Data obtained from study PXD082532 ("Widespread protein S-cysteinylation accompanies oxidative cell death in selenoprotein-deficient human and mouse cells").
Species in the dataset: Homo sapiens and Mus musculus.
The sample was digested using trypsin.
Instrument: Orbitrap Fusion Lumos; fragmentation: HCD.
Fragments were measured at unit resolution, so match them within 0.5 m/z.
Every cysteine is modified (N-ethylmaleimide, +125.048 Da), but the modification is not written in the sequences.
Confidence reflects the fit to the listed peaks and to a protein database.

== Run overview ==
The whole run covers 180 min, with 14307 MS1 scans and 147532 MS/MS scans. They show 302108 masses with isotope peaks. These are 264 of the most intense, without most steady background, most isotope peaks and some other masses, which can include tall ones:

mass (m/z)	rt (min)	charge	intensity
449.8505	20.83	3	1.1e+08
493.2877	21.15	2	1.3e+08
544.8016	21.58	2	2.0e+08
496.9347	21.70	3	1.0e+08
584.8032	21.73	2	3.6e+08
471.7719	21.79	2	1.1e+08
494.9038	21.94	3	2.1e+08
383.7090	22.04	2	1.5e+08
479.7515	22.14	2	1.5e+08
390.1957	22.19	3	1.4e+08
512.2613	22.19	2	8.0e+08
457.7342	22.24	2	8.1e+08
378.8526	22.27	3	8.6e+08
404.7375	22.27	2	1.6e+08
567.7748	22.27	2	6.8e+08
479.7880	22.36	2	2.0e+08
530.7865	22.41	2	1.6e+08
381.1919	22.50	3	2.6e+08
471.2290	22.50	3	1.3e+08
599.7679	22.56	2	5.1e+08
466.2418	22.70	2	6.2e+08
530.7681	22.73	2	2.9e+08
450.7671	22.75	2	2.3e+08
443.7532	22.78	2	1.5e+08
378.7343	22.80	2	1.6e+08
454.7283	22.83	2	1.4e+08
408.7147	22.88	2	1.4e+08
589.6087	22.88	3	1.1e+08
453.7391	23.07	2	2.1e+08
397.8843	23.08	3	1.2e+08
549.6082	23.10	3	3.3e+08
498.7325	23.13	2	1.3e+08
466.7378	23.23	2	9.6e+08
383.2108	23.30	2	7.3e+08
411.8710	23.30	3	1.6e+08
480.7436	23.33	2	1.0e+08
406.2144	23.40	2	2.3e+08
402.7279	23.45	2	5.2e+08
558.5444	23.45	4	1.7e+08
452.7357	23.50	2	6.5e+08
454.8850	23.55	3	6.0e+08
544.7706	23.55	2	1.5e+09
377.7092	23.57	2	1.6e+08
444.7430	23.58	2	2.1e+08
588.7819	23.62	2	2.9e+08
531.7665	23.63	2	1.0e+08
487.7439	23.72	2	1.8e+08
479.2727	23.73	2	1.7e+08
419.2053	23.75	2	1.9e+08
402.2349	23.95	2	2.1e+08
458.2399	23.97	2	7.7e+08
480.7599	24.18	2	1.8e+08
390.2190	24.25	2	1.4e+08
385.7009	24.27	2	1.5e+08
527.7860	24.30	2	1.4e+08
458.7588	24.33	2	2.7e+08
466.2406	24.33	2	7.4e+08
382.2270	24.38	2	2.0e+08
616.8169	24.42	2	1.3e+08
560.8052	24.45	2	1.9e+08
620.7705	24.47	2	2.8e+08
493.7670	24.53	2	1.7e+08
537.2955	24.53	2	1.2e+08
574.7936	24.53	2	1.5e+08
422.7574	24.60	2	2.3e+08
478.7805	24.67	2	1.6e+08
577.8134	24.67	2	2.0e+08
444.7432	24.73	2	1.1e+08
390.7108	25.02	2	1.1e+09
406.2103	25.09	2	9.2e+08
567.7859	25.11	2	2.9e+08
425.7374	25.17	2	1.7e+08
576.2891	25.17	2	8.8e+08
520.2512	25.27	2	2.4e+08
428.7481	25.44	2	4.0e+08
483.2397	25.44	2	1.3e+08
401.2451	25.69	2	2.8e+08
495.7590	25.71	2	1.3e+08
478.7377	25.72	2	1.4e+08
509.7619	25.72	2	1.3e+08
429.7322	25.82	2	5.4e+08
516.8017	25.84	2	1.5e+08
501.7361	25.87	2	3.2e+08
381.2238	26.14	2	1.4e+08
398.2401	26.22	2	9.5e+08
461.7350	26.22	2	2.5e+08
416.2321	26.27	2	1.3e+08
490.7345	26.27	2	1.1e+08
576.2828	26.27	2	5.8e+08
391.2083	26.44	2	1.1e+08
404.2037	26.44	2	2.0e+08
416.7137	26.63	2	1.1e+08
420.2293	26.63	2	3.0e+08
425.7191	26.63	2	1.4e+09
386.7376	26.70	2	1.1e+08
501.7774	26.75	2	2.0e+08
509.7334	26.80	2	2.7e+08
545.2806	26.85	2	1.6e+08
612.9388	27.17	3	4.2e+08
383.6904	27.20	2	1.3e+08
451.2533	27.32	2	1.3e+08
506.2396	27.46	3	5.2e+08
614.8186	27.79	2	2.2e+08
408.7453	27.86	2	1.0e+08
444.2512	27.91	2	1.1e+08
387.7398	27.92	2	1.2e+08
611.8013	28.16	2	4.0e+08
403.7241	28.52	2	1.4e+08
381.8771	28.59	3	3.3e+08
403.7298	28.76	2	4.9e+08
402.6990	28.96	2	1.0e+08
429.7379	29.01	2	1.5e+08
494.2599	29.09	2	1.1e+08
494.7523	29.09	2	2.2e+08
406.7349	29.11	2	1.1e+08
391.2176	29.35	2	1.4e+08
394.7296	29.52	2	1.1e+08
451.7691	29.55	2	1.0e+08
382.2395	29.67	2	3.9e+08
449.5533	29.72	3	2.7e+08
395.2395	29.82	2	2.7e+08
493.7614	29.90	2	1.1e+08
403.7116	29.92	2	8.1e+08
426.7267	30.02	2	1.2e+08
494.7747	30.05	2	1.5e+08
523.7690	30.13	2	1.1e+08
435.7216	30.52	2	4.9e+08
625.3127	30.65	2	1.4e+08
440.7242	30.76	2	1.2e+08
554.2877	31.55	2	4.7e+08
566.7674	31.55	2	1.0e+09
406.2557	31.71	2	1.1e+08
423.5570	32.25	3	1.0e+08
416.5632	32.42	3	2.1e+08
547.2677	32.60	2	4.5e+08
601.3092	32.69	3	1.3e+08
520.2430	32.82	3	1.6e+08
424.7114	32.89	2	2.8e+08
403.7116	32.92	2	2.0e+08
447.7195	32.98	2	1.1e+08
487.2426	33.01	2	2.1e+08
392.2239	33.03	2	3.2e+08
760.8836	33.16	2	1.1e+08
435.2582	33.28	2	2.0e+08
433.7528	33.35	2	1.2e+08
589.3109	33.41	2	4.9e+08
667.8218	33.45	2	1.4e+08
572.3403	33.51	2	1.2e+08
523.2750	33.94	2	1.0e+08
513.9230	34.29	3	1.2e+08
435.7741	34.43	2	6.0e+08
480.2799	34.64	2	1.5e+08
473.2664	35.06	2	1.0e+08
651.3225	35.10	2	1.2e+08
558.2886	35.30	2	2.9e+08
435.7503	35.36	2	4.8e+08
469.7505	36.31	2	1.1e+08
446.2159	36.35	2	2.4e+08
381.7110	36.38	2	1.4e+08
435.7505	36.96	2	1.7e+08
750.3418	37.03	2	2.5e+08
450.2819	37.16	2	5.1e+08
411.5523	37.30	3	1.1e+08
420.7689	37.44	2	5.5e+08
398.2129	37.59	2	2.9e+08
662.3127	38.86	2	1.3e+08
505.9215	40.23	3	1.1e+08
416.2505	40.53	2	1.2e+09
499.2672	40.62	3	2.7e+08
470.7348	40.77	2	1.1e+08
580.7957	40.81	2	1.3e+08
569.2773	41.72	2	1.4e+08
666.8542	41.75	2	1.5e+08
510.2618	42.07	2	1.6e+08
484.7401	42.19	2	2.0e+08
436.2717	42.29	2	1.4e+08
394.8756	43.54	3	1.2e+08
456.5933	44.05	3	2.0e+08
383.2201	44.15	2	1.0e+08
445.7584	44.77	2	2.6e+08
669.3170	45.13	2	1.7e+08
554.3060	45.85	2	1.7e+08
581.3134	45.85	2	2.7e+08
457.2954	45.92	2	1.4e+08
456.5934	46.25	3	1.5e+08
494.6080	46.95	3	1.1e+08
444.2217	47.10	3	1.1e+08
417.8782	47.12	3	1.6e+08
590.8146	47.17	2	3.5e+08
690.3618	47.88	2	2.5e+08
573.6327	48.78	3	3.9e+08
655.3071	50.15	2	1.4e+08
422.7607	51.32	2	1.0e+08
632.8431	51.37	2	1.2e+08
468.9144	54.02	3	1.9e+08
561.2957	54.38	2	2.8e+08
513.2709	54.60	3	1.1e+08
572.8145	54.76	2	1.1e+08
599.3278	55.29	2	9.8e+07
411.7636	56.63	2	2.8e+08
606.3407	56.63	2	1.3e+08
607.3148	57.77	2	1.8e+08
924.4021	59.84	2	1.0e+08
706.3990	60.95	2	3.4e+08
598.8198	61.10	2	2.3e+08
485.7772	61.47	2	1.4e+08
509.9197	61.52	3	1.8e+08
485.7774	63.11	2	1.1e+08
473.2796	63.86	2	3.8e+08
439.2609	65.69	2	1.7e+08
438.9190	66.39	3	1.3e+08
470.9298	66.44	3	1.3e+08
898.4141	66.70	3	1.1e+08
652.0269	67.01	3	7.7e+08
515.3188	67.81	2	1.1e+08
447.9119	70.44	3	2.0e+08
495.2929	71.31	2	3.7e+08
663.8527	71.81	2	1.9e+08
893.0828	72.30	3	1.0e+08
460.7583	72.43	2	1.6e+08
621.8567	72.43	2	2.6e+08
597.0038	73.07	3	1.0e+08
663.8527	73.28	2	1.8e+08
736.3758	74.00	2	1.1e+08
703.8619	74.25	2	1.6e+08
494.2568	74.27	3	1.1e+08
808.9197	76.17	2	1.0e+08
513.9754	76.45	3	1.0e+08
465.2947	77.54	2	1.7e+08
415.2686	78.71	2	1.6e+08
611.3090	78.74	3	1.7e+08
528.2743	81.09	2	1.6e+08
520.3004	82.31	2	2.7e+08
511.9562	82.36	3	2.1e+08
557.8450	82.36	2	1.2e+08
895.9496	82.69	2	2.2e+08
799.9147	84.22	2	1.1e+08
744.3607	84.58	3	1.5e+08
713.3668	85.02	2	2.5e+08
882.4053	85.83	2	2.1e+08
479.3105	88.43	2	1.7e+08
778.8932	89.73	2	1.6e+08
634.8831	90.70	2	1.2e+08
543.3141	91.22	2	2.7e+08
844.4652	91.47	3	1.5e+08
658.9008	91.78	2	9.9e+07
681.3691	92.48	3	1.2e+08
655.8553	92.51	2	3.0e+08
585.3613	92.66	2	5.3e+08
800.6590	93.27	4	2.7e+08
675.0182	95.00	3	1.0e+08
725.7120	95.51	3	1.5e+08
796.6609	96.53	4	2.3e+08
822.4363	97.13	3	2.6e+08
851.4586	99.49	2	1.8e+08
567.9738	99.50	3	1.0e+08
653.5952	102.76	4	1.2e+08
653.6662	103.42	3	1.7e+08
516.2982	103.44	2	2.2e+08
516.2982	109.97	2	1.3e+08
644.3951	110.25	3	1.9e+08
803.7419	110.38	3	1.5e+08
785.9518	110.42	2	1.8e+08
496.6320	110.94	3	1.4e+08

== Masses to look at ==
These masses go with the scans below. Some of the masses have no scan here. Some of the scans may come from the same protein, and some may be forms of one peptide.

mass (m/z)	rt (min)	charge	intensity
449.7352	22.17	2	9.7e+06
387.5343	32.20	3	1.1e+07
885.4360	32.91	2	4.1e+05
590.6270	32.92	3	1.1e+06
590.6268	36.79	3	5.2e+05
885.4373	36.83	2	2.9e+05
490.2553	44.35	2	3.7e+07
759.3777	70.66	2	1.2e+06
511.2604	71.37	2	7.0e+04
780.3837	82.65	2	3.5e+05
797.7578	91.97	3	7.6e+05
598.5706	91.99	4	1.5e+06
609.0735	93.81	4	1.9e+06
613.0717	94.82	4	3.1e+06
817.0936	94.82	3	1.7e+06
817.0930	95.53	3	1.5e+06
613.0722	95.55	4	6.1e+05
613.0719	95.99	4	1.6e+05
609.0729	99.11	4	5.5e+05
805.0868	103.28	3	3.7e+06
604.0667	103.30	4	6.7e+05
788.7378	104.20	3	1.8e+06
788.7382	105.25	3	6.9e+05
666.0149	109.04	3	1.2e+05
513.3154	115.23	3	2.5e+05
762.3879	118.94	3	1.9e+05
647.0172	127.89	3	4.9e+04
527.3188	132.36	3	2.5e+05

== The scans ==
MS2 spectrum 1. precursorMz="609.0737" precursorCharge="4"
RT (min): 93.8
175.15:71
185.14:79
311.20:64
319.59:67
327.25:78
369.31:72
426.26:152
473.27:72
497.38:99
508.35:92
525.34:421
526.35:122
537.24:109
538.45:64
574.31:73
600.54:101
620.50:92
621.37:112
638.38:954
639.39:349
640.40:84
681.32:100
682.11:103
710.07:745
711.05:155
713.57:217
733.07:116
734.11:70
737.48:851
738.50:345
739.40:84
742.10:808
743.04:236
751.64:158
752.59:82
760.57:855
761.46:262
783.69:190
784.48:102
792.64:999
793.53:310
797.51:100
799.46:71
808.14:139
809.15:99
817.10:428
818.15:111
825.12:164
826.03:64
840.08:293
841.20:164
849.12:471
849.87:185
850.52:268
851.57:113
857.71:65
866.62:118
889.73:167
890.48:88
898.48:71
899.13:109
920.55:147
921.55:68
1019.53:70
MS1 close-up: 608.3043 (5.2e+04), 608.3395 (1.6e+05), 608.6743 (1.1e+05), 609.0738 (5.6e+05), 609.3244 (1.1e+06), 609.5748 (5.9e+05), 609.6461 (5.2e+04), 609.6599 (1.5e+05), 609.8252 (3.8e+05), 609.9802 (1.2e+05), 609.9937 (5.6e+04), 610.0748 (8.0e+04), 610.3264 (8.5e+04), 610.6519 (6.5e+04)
Leading candidate: [+26.0157]-KGDVVIVLTGWRPGSGFTNTM[+15.9949]R
Confidence: likely, 70%
From: Pyruvate kinase PKM (PKM, P14618, Homo sapiens), if the peptide is right
Explained peaks: y1 +R 175.15; y4 +NTM[+15.9949] 537.24; y11^2 620.50; y12^2 +W 713.57; y13^2 +G 742.10; y14^2 +T 792.64; y15^2 +L 849.12; y21^3 760.57; b3 +[+26.0157]-KGD 327.25; b4 +V 426.26; b5 +V 525.34; b7 +IV 737.48; b7^2 369.31; b8 +L 850.52; b16^2 825.12; y15-18^2 840.08; b5-17 508.35; a5 497.38; b6-17 or y5-17 621.37; b6 or y5 638.38; b17-18^2 or y16-18^2 889.73; b5 isotope 526.35; b7 isotope 738.50; b8 isotope 851.57

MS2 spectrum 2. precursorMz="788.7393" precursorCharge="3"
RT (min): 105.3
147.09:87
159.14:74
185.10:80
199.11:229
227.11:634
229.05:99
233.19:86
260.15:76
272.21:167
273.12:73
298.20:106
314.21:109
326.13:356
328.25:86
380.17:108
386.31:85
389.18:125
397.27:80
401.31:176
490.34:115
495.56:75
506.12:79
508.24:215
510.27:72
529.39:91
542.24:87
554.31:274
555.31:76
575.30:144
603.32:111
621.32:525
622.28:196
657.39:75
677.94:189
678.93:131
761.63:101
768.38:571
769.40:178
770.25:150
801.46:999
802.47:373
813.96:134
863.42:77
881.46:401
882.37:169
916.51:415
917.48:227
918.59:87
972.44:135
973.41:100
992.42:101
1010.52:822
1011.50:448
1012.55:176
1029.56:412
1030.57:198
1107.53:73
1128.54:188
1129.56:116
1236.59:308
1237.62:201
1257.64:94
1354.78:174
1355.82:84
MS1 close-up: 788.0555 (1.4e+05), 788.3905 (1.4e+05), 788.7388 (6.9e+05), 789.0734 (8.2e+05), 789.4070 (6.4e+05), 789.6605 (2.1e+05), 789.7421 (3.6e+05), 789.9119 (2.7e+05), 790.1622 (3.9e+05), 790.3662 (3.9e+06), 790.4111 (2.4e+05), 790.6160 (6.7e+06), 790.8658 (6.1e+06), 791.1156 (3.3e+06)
Leading candidate: [+42.0106]-EAHQLFLEPEVLDPESVELK
Confidence: long shot, 35%
From: Flap endonuclease 1 (FEN1, P39748, Homo sapiens), if the peptide is right
Explained peaks: y1 +K 147.09; y2 +L 260.15; y3 +E 389.18; y5 +SV 575.30; y7 +PE 801.46; y7^2 401.31; y8 +D 916.51; y9 +L 1029.56; y10 +V 1128.54; y11 +E 1257.64; y12 +P 1354.78; y12^2 677.94; b3 +[+42.0106]-EAH 380.17; b4 +Q 508.24; b5 +L 621.32; b6 +F 768.38; b7 +L 881.46; b8 +E 1010.52; b9 +P 1107.53; b9^2 554.31; b10 +E 1236.59; b5-18 603.32; b5 isotope 622.28; b6 isotope 769.40; y7 isotope 802.47; b7 isotope 882.37; y8 isotope 917.48; b8 isotope 1011.50; y9 isotope 1030.57; y10 isotope 1129.56; b10 isotope 1237.62; y12 isotope 1355.82

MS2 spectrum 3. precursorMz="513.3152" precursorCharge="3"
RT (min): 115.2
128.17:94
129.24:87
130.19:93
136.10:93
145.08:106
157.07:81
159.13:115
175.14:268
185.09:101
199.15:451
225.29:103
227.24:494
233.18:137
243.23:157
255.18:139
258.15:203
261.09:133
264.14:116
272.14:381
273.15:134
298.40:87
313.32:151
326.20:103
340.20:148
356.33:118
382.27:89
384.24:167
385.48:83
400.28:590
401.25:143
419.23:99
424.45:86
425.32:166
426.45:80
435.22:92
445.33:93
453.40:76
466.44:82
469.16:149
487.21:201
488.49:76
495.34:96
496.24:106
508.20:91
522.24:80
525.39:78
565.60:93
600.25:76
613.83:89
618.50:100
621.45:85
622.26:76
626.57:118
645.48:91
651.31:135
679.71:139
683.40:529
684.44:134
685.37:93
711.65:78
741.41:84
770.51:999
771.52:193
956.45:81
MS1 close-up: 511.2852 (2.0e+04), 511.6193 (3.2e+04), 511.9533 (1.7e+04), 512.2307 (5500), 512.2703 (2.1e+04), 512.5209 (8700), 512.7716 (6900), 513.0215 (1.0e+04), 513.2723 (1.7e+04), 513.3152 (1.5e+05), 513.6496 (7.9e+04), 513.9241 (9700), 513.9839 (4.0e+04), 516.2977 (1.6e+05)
Leading candidate: LLLLESVSGLLQPR
Confidence: near certain, 99%
From: Proline-, glutamic acid- and leucine-rich protein 1 (PELP1, Q8IZL8, Homo sapiens)
Explained peaks: y1 +R 175.14; y2 +P 272.14; y3 +Q 400.28; y5 +LL 626.57; y6 +G 683.40; y7 +S 770.51; y11^2 600.25; b2 +LL 227.24; b3 +L 340.20; b4 +L 453.40; y2-17 255.18; y3-18 382.27; y4-18 495.34; a2 199.15; y3 isotope 401.25; y6 isotope 684.44; y7 isotope 771.52

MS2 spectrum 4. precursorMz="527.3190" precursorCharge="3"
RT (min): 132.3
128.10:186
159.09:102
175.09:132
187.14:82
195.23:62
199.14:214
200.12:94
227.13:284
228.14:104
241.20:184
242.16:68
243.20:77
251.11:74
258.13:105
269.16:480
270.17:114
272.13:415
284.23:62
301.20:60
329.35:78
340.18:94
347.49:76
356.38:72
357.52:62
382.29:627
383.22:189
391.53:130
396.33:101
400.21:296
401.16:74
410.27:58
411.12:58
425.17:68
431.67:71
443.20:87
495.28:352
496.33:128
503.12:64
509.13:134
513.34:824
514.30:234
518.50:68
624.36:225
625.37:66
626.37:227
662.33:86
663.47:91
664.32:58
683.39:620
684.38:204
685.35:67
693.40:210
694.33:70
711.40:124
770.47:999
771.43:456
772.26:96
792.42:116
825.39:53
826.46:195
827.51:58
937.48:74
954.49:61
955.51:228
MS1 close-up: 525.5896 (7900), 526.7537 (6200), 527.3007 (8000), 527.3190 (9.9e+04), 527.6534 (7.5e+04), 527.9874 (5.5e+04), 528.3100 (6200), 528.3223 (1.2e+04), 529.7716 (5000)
Compared with scan 3, this peptide measures about 42.01 Da heavier. The peaks in common include scan 3's y1, y2, y3, y5, y6 and y7. Shifted by that mass: that scan's b2 to 269.16, b3 to 382.29.
Leading candidate: [+42.0106]-LLLLESVSGLLQPR
Confidence: very likely, 85%
From: Proline-, glutamic acid- and leucine-rich protein 1 (PELP1, Q8IZL8, Homo sapiens)
Explained peaks: y1 +R 175.09; y2 +P 272.13; y3 +Q 400.21; y4 +L 513.34; y5 +L 626.37; y6 +G 683.39; y7 +S 770.47; b2 +[+42.0106]-LL 269.16; b3 +L 382.29; b5 +LE 624.36; b6 +S 711.40; b9 +VSG 954.49; b2-18 251.11; b6-18 693.40; b7-18 792.42; a1 128.10; a2 241.20; b4 or y4-18 495.28; y3 isotope 401.16; y4 isotope 514.30; b5 isotope 625.37; y6 isotope 684.38; b6-18 isotope 694.33; y7 isotope 771.43

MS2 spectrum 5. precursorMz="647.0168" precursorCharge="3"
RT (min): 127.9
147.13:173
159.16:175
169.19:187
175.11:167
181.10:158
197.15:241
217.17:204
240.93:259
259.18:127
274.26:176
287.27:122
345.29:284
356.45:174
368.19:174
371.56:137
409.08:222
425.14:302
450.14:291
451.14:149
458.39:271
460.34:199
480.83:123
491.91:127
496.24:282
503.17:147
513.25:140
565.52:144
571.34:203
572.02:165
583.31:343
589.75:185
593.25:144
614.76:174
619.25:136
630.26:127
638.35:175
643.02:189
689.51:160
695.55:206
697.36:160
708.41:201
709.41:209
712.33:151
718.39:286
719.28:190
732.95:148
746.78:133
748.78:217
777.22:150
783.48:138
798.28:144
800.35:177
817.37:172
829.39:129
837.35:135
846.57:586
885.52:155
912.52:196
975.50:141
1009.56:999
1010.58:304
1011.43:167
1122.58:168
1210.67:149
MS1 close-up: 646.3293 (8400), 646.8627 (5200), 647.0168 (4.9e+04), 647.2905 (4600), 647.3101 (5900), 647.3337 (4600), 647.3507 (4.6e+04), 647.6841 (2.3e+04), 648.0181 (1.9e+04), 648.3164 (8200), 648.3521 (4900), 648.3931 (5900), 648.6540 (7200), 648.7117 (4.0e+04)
Leading candidate: [+26.0157]-VAIDASM[+15.9949]SIYQFLIAVR
Confidence: very likely, 85%
From: Flap endonuclease 1 (FEN1, P39748, Homo sapiens)
Explained peaks: y1 +R 175.11; y2 +V 274.26; y3 +A 345.29; y4 +I 458.39; y5 +L 571.34; y6 +F 718.39; y7 +Q 846.57; y8 +Y 1009.56; y9 +I 1122.58; b2 +[+26.0157]-VA 197.15; b4 +ID 425.14; b5 +A 496.24; b6 +S 583.31; b8 +M[+15.9949]S 817.37; b8^2 409.08; b14^2 798.28; b7-18 712.33; a2 169.19; y8 isotope 1010.58

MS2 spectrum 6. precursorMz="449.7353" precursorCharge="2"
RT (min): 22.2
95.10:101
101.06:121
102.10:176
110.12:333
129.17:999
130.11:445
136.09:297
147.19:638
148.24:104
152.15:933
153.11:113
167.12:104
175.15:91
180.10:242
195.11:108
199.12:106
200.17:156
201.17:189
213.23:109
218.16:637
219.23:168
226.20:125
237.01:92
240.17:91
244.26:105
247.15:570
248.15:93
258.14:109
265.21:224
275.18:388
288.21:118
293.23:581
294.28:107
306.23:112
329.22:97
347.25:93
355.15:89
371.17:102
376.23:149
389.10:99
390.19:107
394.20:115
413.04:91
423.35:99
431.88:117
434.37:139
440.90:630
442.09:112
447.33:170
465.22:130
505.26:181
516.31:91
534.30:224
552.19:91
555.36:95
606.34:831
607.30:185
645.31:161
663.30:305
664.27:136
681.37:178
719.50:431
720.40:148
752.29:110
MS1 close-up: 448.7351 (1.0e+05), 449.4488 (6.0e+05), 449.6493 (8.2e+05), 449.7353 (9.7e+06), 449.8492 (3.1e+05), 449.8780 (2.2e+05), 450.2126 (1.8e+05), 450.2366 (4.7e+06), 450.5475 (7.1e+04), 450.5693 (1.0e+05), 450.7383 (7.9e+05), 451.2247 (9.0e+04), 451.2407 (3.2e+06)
Leading candidate: [+42.0106]-HLTASEAK
Confidence: very likely, 90%
From: Flap endonuclease 1 (FEN1, P39748, Homo sapiens)
Explained peaks: y1 +K 147.19; y2 +A 218.16; y3 +E 347.25; y4 +S 434.37; y5 +A 505.26; y6 +T 606.34; y7 +L 719.50; b1 +[+42.0106]-H 180.10; b2 +L 293.23; b3 +T 394.20; b4 +A 465.22; b6 +SE 681.37; y1-18 129.17; y2-18 200.17; y2-17 201.17; y3-18 329.22; b2-18 275.18; b3-18 376.23; b5-18 534.30; b6-18 663.30; a1 152.15; a2 265.21; parent-18^2 440.90; Imm-H 110.12; y6 isotope 607.30; b6-18 isotope 664.27; y7 isotope 720.40

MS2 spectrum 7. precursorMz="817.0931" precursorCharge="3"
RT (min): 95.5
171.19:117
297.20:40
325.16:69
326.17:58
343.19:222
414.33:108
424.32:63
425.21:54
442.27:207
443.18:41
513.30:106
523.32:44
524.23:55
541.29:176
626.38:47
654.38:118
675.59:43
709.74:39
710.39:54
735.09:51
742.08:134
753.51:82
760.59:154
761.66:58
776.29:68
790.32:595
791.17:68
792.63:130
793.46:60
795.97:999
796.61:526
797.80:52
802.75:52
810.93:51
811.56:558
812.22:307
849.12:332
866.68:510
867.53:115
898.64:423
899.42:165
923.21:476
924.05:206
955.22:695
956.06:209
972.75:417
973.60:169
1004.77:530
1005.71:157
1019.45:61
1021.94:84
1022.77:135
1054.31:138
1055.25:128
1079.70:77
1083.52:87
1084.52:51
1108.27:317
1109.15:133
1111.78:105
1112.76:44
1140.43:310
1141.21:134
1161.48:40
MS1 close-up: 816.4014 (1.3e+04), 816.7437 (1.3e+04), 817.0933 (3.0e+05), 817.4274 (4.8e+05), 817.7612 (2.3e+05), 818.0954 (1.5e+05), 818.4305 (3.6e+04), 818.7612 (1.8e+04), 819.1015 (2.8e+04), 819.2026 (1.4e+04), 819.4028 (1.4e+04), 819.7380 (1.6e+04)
Leading candidate: [+42.0106]-KGDVVIVLTGWRPGSGFTNTM[+15.9949]R
Confidence: very likely, 85%
From: Pyruvate kinase PKM (PKM, P14618, Homo sapiens)
Explained peaks: y10 1083.52; y13^2 +GWR 742.08; y14^2 +T 792.63; y15^2 +L 849.12; y16^2 +V 898.64; y17^2 +I 955.22; y18^2 +V 1004.77; y19^2 +V 1054.31; y20^2 +D 1111.78; y21^2 +G 1140.43; y21^3 760.59; b1 +[+42.0106]-K 171.19; b3 +GD 343.19; b4 +V 442.27; b5 +V 541.29; b6 +I 654.38; b7 +V 753.51; b8 +L 866.68; b3-18 325.16; b4-18 424.32; b5-18 523.32; b5-17 524.23; a6 626.38; a4 or y11^3 414.33; a5 or b10^2 513.30; parent-18^3 811.56; b4 isotope 443.18; b8 isotope 867.53; y10 isotope 1084.52

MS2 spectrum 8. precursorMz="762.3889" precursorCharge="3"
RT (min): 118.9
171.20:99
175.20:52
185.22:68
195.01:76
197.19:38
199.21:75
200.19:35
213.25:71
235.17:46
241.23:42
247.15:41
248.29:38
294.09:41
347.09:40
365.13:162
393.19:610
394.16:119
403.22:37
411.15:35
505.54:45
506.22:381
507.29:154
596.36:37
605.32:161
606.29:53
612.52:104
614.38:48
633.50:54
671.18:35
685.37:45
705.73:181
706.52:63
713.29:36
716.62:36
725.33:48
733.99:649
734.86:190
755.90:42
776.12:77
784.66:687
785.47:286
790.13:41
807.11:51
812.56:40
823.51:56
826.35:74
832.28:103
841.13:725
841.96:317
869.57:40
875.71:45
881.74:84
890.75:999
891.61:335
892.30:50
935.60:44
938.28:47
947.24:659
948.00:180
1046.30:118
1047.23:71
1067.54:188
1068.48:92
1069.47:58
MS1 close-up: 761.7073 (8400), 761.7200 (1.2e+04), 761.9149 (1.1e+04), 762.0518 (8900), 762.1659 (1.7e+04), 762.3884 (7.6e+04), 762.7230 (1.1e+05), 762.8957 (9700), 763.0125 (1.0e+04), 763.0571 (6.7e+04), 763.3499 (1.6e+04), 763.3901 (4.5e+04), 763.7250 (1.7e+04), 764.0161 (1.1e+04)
Leading candidate: GDVVIVLTGWRPGSGFTNTMR + a sodium ion in place of a proton (+21.982 Da) (site open)
Confidence: very likely, 90%
From: Pyruvate kinase PKM (PKM, P14618, Homo sapiens)
Explained peaks: y1 +R 175.20; y7 826.35; y10 +PGS 1067.54; y11^2 +R 612.52; y12^2 +W 705.73; y13^2 +G 733.99; y14^2 +T 784.66; y15^2 +L 841.13; y16^2 +V 890.75; y17^2 +I 947.24; y19^2 +VV 1046.30; b2 +GD[+21.9819] 195.01; b3 +V 294.09; b4 +V 393.19; b5 +I 506.22; b6 +V 605.32; y16-18^2 881.74; a4 365.13; b4 isotope 394.16; b5 isotope 507.29; b6 isotope 606.29; y10 isotope 1068.48

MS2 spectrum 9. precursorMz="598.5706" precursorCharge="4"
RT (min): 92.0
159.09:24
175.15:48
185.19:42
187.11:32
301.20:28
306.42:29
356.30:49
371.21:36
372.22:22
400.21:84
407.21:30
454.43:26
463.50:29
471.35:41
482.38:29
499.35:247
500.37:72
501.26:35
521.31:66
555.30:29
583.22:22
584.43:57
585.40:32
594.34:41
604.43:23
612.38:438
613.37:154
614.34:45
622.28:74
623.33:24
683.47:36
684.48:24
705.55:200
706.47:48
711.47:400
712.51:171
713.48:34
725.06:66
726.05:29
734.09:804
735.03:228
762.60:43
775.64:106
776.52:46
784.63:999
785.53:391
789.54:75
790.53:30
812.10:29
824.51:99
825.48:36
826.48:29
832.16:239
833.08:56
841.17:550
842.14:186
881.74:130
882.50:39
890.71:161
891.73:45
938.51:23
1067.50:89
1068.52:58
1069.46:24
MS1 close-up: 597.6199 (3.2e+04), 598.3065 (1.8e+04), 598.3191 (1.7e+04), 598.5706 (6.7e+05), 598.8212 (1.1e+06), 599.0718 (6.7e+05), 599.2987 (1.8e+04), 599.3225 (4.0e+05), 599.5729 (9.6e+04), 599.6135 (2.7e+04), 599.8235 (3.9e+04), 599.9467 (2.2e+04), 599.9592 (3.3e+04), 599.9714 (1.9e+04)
Compared with scan 8, this peptide measures about 106.11 Da heavier. The peaks in common include scan 8's y1, y10, y12^2, y13^2, y14^2, y15^2 and y16^2. Shifted by that mass: that scan's b2 to 301.20 (b3 here), b3 to 400.21 (b4 here), b4 to 499.35 (b5 here).
Leading candidate: KGDVVIVLTGWRPGSGFTNTMR
Confidence: near certain, 99%
From: Pyruvate kinase PKM (PKM, P14618, Homo sapiens)
Explained peaks: y1 +R 175.15; y3 +TM 407.21; y4 +N 521.31; y5 +T 622.28; y10 1067.50; y12^2 +WR 705.55; y13^2 +G 734.09; y14^2 +T 784.63; y15^2 +L 841.17; y16^2 +V 890.71; b3 +KGD 301.20; b4 +V 400.21; b5 +V 499.35; b7^2 +IV 356.30; b8 +L 824.51; b16^2 812.10; y15-18^2 832.16; y16-18^2 881.74; a7 683.47; b6 or y11^2 612.38; b7 or b13^2 711.47; Imm-W 159.09; b5 isotope 500.37; y5 isotope 623.33; b8 isotope 825.48; y10 isotope 1068.52

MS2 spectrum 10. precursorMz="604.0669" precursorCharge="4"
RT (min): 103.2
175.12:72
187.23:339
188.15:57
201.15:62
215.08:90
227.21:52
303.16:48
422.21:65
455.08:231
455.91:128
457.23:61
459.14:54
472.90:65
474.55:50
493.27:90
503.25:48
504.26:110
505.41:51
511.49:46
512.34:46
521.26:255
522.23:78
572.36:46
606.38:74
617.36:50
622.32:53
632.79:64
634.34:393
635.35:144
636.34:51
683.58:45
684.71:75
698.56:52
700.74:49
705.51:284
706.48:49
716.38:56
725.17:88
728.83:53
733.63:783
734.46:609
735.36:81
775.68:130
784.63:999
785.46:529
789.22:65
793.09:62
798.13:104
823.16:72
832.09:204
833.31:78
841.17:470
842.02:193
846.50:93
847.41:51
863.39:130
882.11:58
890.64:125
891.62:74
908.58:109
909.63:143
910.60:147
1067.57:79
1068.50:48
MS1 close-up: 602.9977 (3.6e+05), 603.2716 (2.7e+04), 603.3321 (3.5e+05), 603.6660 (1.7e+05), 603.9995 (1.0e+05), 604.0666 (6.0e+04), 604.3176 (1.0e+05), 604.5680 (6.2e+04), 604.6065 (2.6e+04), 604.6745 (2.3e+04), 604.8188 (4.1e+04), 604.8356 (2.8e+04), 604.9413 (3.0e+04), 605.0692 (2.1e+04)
Compared with scan 9, the neutral mass is about 21.99 Da heavier. Shared peaks include that scan's y1, y5, y10, y12^2, y13^2, y14^2, y15^2 and y16^2. Moved by the same mass, divided by the ion's charge: that scan's b4 to 422.21, b8 to 846.50, b16^2 to 823.16.
Leading candidate: KGDVVIVLTGWRPGSGFTNTMR with a sodium ion in place of a proton (+21.982 Da); the site is not settled
Confidence: very likely, 90%
From: Pyruvate kinase PKM (PKM, P14618, Homo sapiens)
Explained peaks: y1 +R 175.12; y5 622.32; y8^2 +SGF 457.23; y10 +PG 1067.57; y12^2 +WR 705.51; y13^2 +G 733.63; y14^2 +T 784.63; y15^2 +L 841.17; y16^2 +V 890.64; b4 422.21; b6 +VI 634.34; b8 +VL 846.50; b16^2 823.16; y15-18^2 832.09; b6-17 617.36; b7-17 716.38; a5 493.27; a6 606.38; b5-17 or y4-17 504.26; y4 or b5 521.26; b6 isotope 635.35; b8 isotope 847.41; y10 isotope 1068.50

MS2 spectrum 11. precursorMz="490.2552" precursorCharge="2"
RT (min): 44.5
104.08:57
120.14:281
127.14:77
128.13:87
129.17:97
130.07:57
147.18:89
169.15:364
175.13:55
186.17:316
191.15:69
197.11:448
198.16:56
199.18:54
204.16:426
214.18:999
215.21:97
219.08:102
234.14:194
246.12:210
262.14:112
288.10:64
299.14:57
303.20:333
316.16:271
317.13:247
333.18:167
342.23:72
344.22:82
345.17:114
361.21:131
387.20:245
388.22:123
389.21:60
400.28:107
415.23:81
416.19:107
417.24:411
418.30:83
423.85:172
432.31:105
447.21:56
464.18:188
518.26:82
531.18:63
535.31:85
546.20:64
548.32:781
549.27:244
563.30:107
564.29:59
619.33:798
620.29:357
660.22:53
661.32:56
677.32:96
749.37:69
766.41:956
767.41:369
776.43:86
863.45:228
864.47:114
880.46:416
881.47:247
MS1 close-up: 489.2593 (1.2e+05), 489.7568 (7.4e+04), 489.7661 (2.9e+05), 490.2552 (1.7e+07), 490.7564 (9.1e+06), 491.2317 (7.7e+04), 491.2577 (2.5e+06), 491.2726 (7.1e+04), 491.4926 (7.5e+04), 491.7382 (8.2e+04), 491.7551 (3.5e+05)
Leading candidate: VNFAMNVGK
Confidence: near certain, 99%
From: Pyruvate kinase PKM (PKM, P14618, Homo sapiens)
Explained peaks: y1 +K 147.18; y2 +G 204.16; y3 +V 303.20; y4 +N 417.24; y5 +M 548.32; y6 +A 619.33; y7 +F 766.41; y8 +N 880.46; b2 +VN 214.18; b3 +F 361.21; b4 +A 432.31; b5 +M 563.30; b6 +N 677.32; b7 +V 776.43; y1-18 129.17; y4-17 400.28; y7-17 749.37; y8-17 863.45; b2-17 197.11; b3-17 344.22; b4-17 415.23; b5-17 546.20; b6-17 660.22; a2 186.17; a3 333.18; a5 535.31; Imm-M 104.08; Imm-F 120.14; y4 isotope 418.30; y5 isotope 549.27; y6 isotope 620.29; y7 isotope 767.41; y8-17 isotope 864.47; y8 isotope 881.47

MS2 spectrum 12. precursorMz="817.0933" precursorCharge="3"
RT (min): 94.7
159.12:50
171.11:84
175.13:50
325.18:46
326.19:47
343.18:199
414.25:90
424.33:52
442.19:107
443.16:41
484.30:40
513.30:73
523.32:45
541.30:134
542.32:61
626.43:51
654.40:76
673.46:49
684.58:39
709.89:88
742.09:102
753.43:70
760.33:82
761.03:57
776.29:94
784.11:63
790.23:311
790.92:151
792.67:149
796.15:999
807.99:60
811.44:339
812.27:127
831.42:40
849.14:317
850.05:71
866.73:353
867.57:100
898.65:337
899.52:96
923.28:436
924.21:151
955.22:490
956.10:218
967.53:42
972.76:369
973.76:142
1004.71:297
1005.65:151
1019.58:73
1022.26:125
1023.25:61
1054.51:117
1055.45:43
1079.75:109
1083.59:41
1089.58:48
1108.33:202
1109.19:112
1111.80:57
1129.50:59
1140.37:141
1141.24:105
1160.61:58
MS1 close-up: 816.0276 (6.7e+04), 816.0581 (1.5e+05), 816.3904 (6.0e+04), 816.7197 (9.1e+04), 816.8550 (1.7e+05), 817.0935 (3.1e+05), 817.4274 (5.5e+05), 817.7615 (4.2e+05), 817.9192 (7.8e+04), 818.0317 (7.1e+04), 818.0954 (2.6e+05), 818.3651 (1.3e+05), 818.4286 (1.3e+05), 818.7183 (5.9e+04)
Same precursor as scan 7. Shared peaks include scan 7's y14^2, y15^2, y16^2, y17^2, y18^2, y19^2, y20^2 and y21^2.
Leading candidate: [+42.0106]-KGDVVIVLTGWRPGSGFTNTM[+15.9949]R
Confidence: very likely, 85%
From: Pyruvate kinase PKM (PKM, P14618, Homo sapiens)
Explained peaks: y1 +R 175.13; y10 1083.59; y13^2 +GWR 742.09; y14^2 +T 792.67; y15^2 +L 849.14; y16^2 +V 898.65; y17^2 +I 955.22; y18^2 +V 1004.71; y19^2 +V 1054.51; y20^2 +D 1111.80; y21^2 +G 1140.37; b1 +[+42.0106]-K 171.11; b3 +GD 343.18; b4 +V 442.19; b5 +V 541.30; b6 +I 654.40; b7 +V 753.43; b8 +L 866.73; b9 +T 967.53; b9^2 484.30; b14^2 761.03; b3-18 325.18; b3-17 326.19; b4-18 424.33; b5-18 523.32; a6 626.43; a4 or y11^3 414.25; parent-18^3 811.44; Imm-W 159.12; b4 isotope 443.16; b8 isotope 867.57

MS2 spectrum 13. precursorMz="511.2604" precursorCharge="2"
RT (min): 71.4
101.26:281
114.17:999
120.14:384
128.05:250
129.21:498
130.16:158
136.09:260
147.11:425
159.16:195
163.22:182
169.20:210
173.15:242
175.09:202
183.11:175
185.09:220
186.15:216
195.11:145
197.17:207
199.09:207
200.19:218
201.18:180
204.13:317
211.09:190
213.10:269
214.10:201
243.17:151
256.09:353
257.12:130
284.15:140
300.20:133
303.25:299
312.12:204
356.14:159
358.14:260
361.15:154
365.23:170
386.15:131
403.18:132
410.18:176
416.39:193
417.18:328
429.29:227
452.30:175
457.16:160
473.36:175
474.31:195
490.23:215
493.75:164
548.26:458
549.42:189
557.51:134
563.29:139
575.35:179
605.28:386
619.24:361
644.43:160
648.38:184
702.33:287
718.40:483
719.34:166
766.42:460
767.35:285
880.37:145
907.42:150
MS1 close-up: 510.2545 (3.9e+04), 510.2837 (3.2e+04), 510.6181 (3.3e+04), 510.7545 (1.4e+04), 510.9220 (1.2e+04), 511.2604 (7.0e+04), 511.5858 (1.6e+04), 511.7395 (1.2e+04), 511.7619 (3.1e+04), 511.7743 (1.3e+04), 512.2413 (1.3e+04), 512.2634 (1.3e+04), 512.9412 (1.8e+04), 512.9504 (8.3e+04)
Relative to scan 11, the neutral mass is about 42.01 Da heavier. Shared peaks include that scan's y1, y2, y3, y4, y5, y6, y7 and y8. Moved by the same mass: scan 11's b2 to 256.09, b3 to 403.18, b4 to 474.31, b5 to 605.28.
Leading candidate: [+42.0106]-VNFAMNVGK
Confidence: very likely, 90%
From: Pyruvate kinase PKM (PKM, P14618, Homo sapiens)
Explained peaks: y1 +K 147.11; y2 +G 204.13; y3 +V 303.25; y4 +N 417.18; y5 +M 548.26; y6 +A 619.24; y7 +F 766.42; y8 +N 880.37; b2 +[+42.0106]-VN 256.09; b3 +F 403.18; b4 +A 474.31; b5 +M 605.28; b3-17 386.15; b4-17 457.16; b6-17 702.33; a1 114.17; Imm-F 120.14; y5 isotope 549.42; y7 isotope 767.35

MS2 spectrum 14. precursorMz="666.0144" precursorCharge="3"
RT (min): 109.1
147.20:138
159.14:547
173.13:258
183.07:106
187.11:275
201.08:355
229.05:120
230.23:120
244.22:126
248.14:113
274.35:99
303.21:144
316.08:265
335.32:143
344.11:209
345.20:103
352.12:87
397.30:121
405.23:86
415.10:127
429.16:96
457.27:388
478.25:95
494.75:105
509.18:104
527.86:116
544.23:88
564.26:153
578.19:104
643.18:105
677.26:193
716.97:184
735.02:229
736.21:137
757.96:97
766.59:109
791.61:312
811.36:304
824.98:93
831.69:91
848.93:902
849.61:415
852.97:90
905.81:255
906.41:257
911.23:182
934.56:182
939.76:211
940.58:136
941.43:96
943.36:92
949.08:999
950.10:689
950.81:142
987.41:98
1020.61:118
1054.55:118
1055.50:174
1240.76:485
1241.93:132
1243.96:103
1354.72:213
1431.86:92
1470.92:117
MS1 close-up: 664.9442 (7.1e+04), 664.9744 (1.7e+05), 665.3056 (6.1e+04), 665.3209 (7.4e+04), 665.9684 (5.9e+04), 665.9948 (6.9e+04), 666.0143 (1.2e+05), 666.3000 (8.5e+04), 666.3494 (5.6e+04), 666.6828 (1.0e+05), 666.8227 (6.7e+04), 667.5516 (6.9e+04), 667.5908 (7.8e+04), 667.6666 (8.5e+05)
Leading candidate: VSLDIDLWDKFSELSTK
Confidence: near certain, 99%
From: Retinoic acid receptor alpha (RARA, P10276, Homo sapiens)
Explained peaks: y1 +K 147.20; y2 +T 248.14; y3 +S 335.32; y7 811.36; y8 +K 939.76; y9 +D 1054.55; y9^2 527.86; y10 +W 1240.76; y11^2 +L 677.26; y12^2 +D 735.02; y13^2 +I 791.61; y14^2 +D 848.93; y15^2 +L 905.81; y16^2 +S 949.08; b2 +VS 187.11; b4 +LD 415.10; b14^2 831.69; b4-18 397.30; Imm-W 159.14; y8 isotope 940.58; y10 isotope 1241.93

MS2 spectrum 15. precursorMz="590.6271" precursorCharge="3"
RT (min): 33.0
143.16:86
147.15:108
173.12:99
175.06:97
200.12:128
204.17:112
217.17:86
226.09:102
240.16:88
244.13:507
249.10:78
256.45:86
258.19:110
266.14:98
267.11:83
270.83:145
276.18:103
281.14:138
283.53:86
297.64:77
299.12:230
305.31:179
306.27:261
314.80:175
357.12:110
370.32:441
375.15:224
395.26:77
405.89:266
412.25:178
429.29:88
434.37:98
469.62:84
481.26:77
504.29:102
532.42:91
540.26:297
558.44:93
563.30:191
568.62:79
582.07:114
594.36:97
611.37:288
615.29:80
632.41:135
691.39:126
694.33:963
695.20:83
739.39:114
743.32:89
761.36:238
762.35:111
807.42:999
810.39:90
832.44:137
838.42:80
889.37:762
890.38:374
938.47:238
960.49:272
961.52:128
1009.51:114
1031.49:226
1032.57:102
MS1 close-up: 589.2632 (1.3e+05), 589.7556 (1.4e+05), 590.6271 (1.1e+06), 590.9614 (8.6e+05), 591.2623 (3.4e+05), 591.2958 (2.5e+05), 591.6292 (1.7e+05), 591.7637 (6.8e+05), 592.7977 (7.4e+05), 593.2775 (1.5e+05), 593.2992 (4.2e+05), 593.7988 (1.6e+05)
Leading candidate: [+42.0106]-QLQQAQAAGAEQEVEK
Confidence: very likely, 85%
From: Flap endonuclease 1 (FEN1, P39748, Homo sapiens)
Explained peaks: y1 +K 147.15; y2 +E 276.18; y3 +V 375.15; y4 +E 504.29; y5 +Q 632.41; y6 +E 761.36; y7 +A 832.44; y8 +G 889.37; y9 +A 960.49; y10 +A 1031.49; b3 +[+42.0106]-QLQ 412.25; b4 +Q 540.26; b5 +A 611.37; b6 +Q 739.39; b6^2 370.32; b7 +A 810.39; b9 +AG 938.47; b10 +A 1009.51; y2-18 258.19; y5-17 615.29; y6-18 743.32; b2-18 266.14; b3-17 395.26; y6 isotope 762.35; y8 isotope 890.38; y9 isotope 961.52; y10 isotope 1032.57

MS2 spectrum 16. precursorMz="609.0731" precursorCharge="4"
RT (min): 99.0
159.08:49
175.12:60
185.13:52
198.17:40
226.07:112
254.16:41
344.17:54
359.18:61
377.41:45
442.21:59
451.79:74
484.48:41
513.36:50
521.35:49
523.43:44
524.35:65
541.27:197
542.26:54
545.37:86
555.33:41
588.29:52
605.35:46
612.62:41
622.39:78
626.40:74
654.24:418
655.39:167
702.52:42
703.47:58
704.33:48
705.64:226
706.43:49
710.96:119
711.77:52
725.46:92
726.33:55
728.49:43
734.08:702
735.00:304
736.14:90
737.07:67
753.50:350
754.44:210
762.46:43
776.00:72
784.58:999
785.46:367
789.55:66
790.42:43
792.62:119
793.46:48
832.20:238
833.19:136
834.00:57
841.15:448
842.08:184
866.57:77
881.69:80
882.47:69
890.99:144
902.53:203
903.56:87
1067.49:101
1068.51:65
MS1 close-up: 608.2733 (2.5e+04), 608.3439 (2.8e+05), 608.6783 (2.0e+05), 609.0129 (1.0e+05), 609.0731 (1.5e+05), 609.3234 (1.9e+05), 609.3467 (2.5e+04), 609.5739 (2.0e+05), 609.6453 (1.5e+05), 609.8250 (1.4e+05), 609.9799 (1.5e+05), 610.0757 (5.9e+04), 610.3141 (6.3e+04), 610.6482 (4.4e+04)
Leading candidate: [+42.0106]-KGDVVIVLTGWRPGSGFTNTMR
Confidence: long shot, 35%
From: Pyruvate kinase PKM (PKM, P14618, Homo sapiens), if the peptide is right
Explained peaks: y1 +R 175.12; y4 +NTM 521.35; y5 +T 622.39; y10 1067.49; y12^2 +WR 705.64; y13^2 +G 734.08; y14^2 +T 784.58; y15^2 +L 841.15; b4 442.21; b5 +V 541.27; b6 +I 654.24; b7 +V 753.50; b8 +L 866.57; b5-17 524.35; Imm-W 159.08; b5 isotope 542.26; b6 isotope 655.39; b7 isotope 754.44; y10 isotope 1068.51

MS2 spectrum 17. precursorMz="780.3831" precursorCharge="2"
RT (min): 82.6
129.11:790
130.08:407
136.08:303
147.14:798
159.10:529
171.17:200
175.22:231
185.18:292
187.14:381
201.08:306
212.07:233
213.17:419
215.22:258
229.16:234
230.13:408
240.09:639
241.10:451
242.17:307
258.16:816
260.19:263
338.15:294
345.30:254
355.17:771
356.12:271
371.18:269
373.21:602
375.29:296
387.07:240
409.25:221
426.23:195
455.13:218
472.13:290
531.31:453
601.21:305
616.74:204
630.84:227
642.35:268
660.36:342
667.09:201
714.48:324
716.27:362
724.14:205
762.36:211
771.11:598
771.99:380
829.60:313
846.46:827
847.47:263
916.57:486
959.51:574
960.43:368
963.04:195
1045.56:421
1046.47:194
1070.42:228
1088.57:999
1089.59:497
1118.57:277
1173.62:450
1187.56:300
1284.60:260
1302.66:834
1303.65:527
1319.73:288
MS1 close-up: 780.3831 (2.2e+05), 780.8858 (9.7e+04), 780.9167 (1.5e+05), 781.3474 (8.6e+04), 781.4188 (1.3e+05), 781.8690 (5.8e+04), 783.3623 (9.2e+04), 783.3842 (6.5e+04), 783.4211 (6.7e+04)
Leading candidate: [+42.0106]-SQDVELWEGEVVK
Confidence: toss-up, 40%
From: LIM domain and actin-binding protein 1 (LIMA1, Q9UHB6, Homo sapiens), if the peptide is right
Explained peaks: y1 +K 147.14; y3 +VV 345.30; y5 +GE 531.31; y6 +E 660.36; y7 +W 846.46; y8 +L 959.51; y9 +E 1088.57; y10 +V 1187.56; y11 +D 1302.66; b2 +[+42.0106]-SQ 258.16; b3 +D 373.21; b4 +V 472.13; b5 +E 601.21; b6 +L 714.48; y1-18 129.11; y2-17 229.16; y6-18 642.35; y11-18 1284.60; b2-18 240.09; b3-18 355.17; b4-17 455.13; a2 230.13; parent-18^2 771.11; Imm-W 159.10; y7 isotope 847.47; y8 isotope 960.43; y9 isotope 1089.59; y11 isotope 1303.65

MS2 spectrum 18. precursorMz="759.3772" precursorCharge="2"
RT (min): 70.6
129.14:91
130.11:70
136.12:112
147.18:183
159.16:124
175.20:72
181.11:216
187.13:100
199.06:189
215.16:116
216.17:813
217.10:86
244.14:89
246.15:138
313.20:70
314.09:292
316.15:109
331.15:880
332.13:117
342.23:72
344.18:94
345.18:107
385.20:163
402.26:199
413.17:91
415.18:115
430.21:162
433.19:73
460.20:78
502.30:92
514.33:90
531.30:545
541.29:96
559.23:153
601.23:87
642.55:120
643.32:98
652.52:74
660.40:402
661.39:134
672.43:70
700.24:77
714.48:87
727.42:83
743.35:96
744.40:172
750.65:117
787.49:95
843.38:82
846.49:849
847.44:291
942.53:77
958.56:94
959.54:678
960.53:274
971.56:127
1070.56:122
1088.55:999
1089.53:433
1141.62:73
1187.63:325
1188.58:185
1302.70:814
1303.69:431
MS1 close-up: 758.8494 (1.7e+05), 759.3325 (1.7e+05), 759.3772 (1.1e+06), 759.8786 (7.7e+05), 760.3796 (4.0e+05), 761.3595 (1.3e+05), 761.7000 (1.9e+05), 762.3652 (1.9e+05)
Leading candidate: SQDVELWEGEVVK
Confidence: near certain, 99%
From: LIM domain and actin-binding protein 1 (LIMA1, Q9UHB6, Homo sapiens)
Explained peaks: y1 +K 147.18; y2 +V 246.15; y3 +V 345.18; y5 +GE 531.30; y6 +E 660.40; y7 +W 846.49; y8 +L 959.54; y9 +E 1088.55; y10 +V 1187.63; y11 +D 1302.70; b2 +SQ 216.17; b3 +D 331.15; b4 +V 430.21; b5 +E 559.23; b6 +L 672.43; y1-18 129.14; y5-17 514.33; y8-17 942.53; y9-18 1070.56; b2-17 199.06; b3-18 313.20; b3-17 314.09; b4-17 413.17; b5-18 541.29; a4 402.26; parent-18^2 750.65; Imm-W 159.16; y6 isotope 661.39; y7 isotope 847.44; y8 isotope 960.53; y9 isotope 1089.53; y10 isotope 1188.58; y11 isotope 1303.69

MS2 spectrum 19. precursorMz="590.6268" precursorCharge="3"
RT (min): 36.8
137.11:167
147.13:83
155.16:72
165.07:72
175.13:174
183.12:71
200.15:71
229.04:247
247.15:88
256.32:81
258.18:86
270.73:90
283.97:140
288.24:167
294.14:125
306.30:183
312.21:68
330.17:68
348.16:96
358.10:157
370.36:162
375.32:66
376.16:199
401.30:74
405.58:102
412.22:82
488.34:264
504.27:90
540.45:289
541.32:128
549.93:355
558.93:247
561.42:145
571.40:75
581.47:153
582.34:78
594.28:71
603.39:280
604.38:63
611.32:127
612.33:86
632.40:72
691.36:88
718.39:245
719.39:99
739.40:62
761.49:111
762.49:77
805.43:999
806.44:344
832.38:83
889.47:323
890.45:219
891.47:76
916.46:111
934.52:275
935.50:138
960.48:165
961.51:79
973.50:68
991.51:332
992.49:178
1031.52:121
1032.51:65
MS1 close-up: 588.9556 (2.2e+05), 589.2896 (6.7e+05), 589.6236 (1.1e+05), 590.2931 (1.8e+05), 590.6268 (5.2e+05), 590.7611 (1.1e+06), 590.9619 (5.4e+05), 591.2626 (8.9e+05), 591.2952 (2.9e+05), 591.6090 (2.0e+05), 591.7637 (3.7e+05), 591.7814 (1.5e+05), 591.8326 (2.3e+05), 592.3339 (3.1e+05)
Same precursor as scan 15, but 4 min later. Shared peaks include that scan's y3, y4, y5, y6, y7, y8, y9 and y10.
Leading candidate: [+42.0106]-QLQQAQAAGAEQEVEK
Confidence: very likely, 90%
From: Flap endonuclease 1 (FEN1, P39748, Homo sapiens)
Explained peaks: y1 +K 147.13; y3 +VE 375.32; y4 +E 504.27; y5 +Q 632.40; y6 +E 761.49; y7 +A 832.38; y8 +G 889.47; y9 +A 960.48; y10 +A 1031.52; b3 +[+42.0106]-QLQ 412.22; b4 +Q 540.45; b5 +A 611.32; b6 +Q 739.40; y2-18 258.18; y11-18^2 571.40; b5-17 594.28; b10-18 991.51; a2 256.32; b4 isotope 541.32; y8 isotope 890.45; y9 isotope 961.51; b10-18 isotope 992.49; y10 isotope 1032.51

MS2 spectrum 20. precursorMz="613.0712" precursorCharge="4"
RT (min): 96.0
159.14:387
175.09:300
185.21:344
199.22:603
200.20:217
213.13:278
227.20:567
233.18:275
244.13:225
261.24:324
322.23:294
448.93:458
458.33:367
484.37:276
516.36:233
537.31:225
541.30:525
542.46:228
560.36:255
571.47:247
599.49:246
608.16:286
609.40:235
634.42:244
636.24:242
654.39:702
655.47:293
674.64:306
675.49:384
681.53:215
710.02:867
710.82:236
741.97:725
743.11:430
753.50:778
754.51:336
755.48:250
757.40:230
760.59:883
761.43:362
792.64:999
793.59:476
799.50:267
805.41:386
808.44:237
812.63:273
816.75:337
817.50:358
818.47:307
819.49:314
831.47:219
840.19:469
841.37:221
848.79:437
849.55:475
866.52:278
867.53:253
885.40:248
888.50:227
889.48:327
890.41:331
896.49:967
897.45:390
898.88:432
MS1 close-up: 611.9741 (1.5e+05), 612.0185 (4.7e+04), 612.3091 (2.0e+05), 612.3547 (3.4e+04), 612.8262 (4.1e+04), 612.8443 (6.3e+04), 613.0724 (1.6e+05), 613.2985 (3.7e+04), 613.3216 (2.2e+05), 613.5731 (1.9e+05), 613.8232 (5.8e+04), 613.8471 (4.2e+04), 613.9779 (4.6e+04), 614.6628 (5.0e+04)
Leading candidate: no reliable match

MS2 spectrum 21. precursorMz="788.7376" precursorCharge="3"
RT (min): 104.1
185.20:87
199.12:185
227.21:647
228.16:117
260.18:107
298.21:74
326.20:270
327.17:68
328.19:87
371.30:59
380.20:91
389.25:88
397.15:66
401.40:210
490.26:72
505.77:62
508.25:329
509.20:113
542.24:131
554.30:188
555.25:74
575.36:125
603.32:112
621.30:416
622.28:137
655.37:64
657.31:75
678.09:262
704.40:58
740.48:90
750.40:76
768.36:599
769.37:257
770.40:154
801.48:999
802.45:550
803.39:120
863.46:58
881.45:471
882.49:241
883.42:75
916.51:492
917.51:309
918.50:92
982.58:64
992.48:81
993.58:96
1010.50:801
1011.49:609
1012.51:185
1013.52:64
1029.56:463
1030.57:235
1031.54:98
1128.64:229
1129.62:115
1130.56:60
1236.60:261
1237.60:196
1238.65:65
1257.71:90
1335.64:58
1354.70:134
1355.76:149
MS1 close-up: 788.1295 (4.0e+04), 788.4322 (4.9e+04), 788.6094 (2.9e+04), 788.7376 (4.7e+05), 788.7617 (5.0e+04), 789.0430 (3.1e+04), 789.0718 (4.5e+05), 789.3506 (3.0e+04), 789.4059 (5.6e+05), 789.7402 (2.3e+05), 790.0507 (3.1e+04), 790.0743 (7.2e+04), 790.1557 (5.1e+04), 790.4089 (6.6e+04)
Leading candidate: [+42.0106]-EAHQLFLEPEVLDPESVELK
Confidence: long shot, 35%
From: Flap endonuclease 1 (FEN1, P39748, Homo sapiens), if the peptide is right
Explained peaks: y2 +LK 260.18; y3 +E 389.25; y5 +SV 575.36; y6 +E 704.40; y7 +P 801.48; y7^2 401.40; y8 +D 916.51; y9 +L 1029.56; y10 +V 1128.64; y11 +E 1257.71; y12 +P 1354.70; y12^2 678.09; b3 +[+42.0106]-EAH 380.20; b4 +Q 508.25; b5 +L 621.30; b6 +F 768.36; b7 +L 881.45; b8 +E 1010.50; b8^2 505.77; b9^2 +P 554.30; b10 +E 1236.60; b11 +V 1335.64; y3-18 371.30; b4-18 490.26; b5-18 603.32; b6-18 750.40; b8-18 992.48; a8 982.58; b4 isotope 509.20; b5 isotope 622.28; b6 isotope 769.37; y7 isotope 802.45; b7 isotope 882.49; y8 isotope 917.51; b8 isotope 1011.49; y9 isotope 1030.57; y10 isotope 1129.62; b10 isotope 1237.60

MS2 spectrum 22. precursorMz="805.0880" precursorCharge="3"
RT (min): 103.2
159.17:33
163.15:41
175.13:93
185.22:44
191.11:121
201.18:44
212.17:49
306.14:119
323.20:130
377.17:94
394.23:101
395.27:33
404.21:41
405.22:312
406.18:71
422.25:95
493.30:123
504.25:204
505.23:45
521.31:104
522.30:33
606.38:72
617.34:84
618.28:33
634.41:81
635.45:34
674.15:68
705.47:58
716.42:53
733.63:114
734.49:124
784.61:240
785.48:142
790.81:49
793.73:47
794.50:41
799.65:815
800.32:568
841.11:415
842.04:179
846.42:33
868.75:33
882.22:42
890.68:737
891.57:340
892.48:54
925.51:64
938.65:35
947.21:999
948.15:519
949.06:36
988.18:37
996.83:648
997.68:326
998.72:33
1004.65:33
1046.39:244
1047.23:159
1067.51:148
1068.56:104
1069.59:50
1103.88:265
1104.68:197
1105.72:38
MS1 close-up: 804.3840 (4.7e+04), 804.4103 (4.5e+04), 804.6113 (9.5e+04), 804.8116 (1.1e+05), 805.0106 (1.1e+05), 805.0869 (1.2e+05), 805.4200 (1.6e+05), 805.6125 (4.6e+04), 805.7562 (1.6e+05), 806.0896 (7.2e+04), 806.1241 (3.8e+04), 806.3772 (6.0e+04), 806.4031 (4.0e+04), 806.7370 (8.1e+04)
Same neutral mass as scan 10, at another charge and at about the same time. Shared peaks include scan 10's b4, b6, b8, y1, y10, y14^2, y15^2 and y16^2.
Leading candidate: KGDVVIVLTGWRPGSGFTNTMR + a sodium ion in place of a proton (+21.982 Da) (site open)
Confidence: very likely, 90%
From: Pyruvate kinase PKM (PKM, P14618, Homo sapiens)
Explained peaks: y1 +R 175.13; y2 +M 306.14; y10 1067.51; y14^2 784.61; y15^2 +L 841.11; y16^2 +V 890.68; y18^2 +VI 996.83; y19^2 +V 1046.39; b3 +KGD[+21.9819] 323.20; b4 +V 422.25; b6 +VI 634.41; b8 +VL 846.42; b10 +TG 1004.65; b12^2 +WR 674.15; b4-18 404.21; b4-17 405.22; b6-17 617.34; b7-17 716.42; a4 394.23; a5 493.30; a6 606.38; b5-17 or y4-17 504.25; y4 or b5 521.31; b7 or y13^2 733.63; y17^2 or b18^2 947.21; Imm-W 159.17; b4-17 isotope 406.18; b6-17 isotope 618.28; b6 isotope 635.45; y10 isotope 1068.56

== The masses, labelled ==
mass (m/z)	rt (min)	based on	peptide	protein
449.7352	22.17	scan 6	[+42.0106]-HLTASEAK	FEN1
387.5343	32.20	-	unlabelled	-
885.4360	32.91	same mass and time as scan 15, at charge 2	[+42.0106]-QLQQAQAAGAEQEVEK	FEN1
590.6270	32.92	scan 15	[+42.0106]-QLQQAQAAGAEQEVEK	FEN1
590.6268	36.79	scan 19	[+42.0106]-QLQQAQAAGAEQEVEK	FEN1
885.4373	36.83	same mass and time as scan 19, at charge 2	[+42.0106]-QLQQAQAAGAEQEVEK	FEN1
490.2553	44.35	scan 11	VNFAMNVGK	PKM
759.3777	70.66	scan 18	SQDVELWEGEVVK	LIMA1
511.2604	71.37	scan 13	[+42.0106]-VNFAMNVGK	PKM
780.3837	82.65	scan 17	[+42.0106]-SQDVELWEGEVVK (only a guess)	LIMA1, if the peptide is right
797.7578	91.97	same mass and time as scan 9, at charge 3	KGDVVIVLTGWRPGSGFTNTMR	PKM
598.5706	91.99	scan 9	KGDVVIVLTGWRPGSGFTNTMR	PKM
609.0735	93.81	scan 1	[+26.0157]-KGDVVIVLTGWRPGSGFTNTM[+15.9949]R (uncertain)	PKM, if the peptide is right
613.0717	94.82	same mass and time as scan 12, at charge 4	[+42.0106]-KGDVVIVLTGWRPGSGFTNTM[+15.9949]R	PKM
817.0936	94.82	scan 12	[+42.0106]-KGDVVIVLTGWRPGSGFTNTM[+15.9949]R	PKM
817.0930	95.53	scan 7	[+42.0106]-KGDVVIVLTGWRPGSGFTNTM[+15.9949]R	PKM
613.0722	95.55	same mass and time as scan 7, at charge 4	[+42.0106]-KGDVVIVLTGWRPGSGFTNTM[+15.9949]R	PKM
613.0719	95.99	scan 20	unlabelled	-
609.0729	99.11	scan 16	[+42.0106]-KGDVVIVLTGWRPGSGFTNTMR (only a guess)	PKM, if the peptide is right
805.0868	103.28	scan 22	KGDVVIVLTGWRPGSGFTNTMR, carrying a sodium ion in place of a proton (+21.982 Da) at an undetermined site	PKM
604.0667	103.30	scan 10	KGDVVIVLTGWRPGSGFTNTMR with a sodium ion in place of a proton (+21.982 Da) (unlocalised)	PKM
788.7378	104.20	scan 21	[+42.0106]-EAHQLFLEPEVLDPESVELK (only a guess)	FEN1, if the peptide is right
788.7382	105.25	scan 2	[+42.0106]-EAHQLFLEPEVLDPESVELK (only a guess)	FEN1, if the peptide is right
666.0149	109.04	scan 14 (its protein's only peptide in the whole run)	VSLDIDLWDKFSELSTK	RARA (rests on one peptide)
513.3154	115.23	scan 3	LLLLESVSGLLQPR	PELP1
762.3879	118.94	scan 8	GDVVIVLTGWRPGSGFTNTMR + a sodium ion in place of a proton (+21.982 Da) (site open)	PKM
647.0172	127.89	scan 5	[+26.0157]-VAIDASM[+15.9949]SIYQFLIAVR	FEN1
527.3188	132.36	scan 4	[+42.0106]-LLLLESVSGLLQPR	PELP1

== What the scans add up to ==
- Scans 5, 6, 15 and 19: 3 peptides of Flap endonuclease 1 (FEN1, P39748, Homo sapiens). These scans cover residues 31-47, 110-125 and 193-200 of its 380 residues. Scans 2 and 21 may belong here too.
- Scans 7, 8, 9, 10, 11, 12, 13 and 22: 3 peptides of Pyruvate kinase PKM (PKM, P14618, Homo sapiens). These scans cover residues 490-498 and 505-526 of its 531 residues. Scans 1 and 16 may belong here too.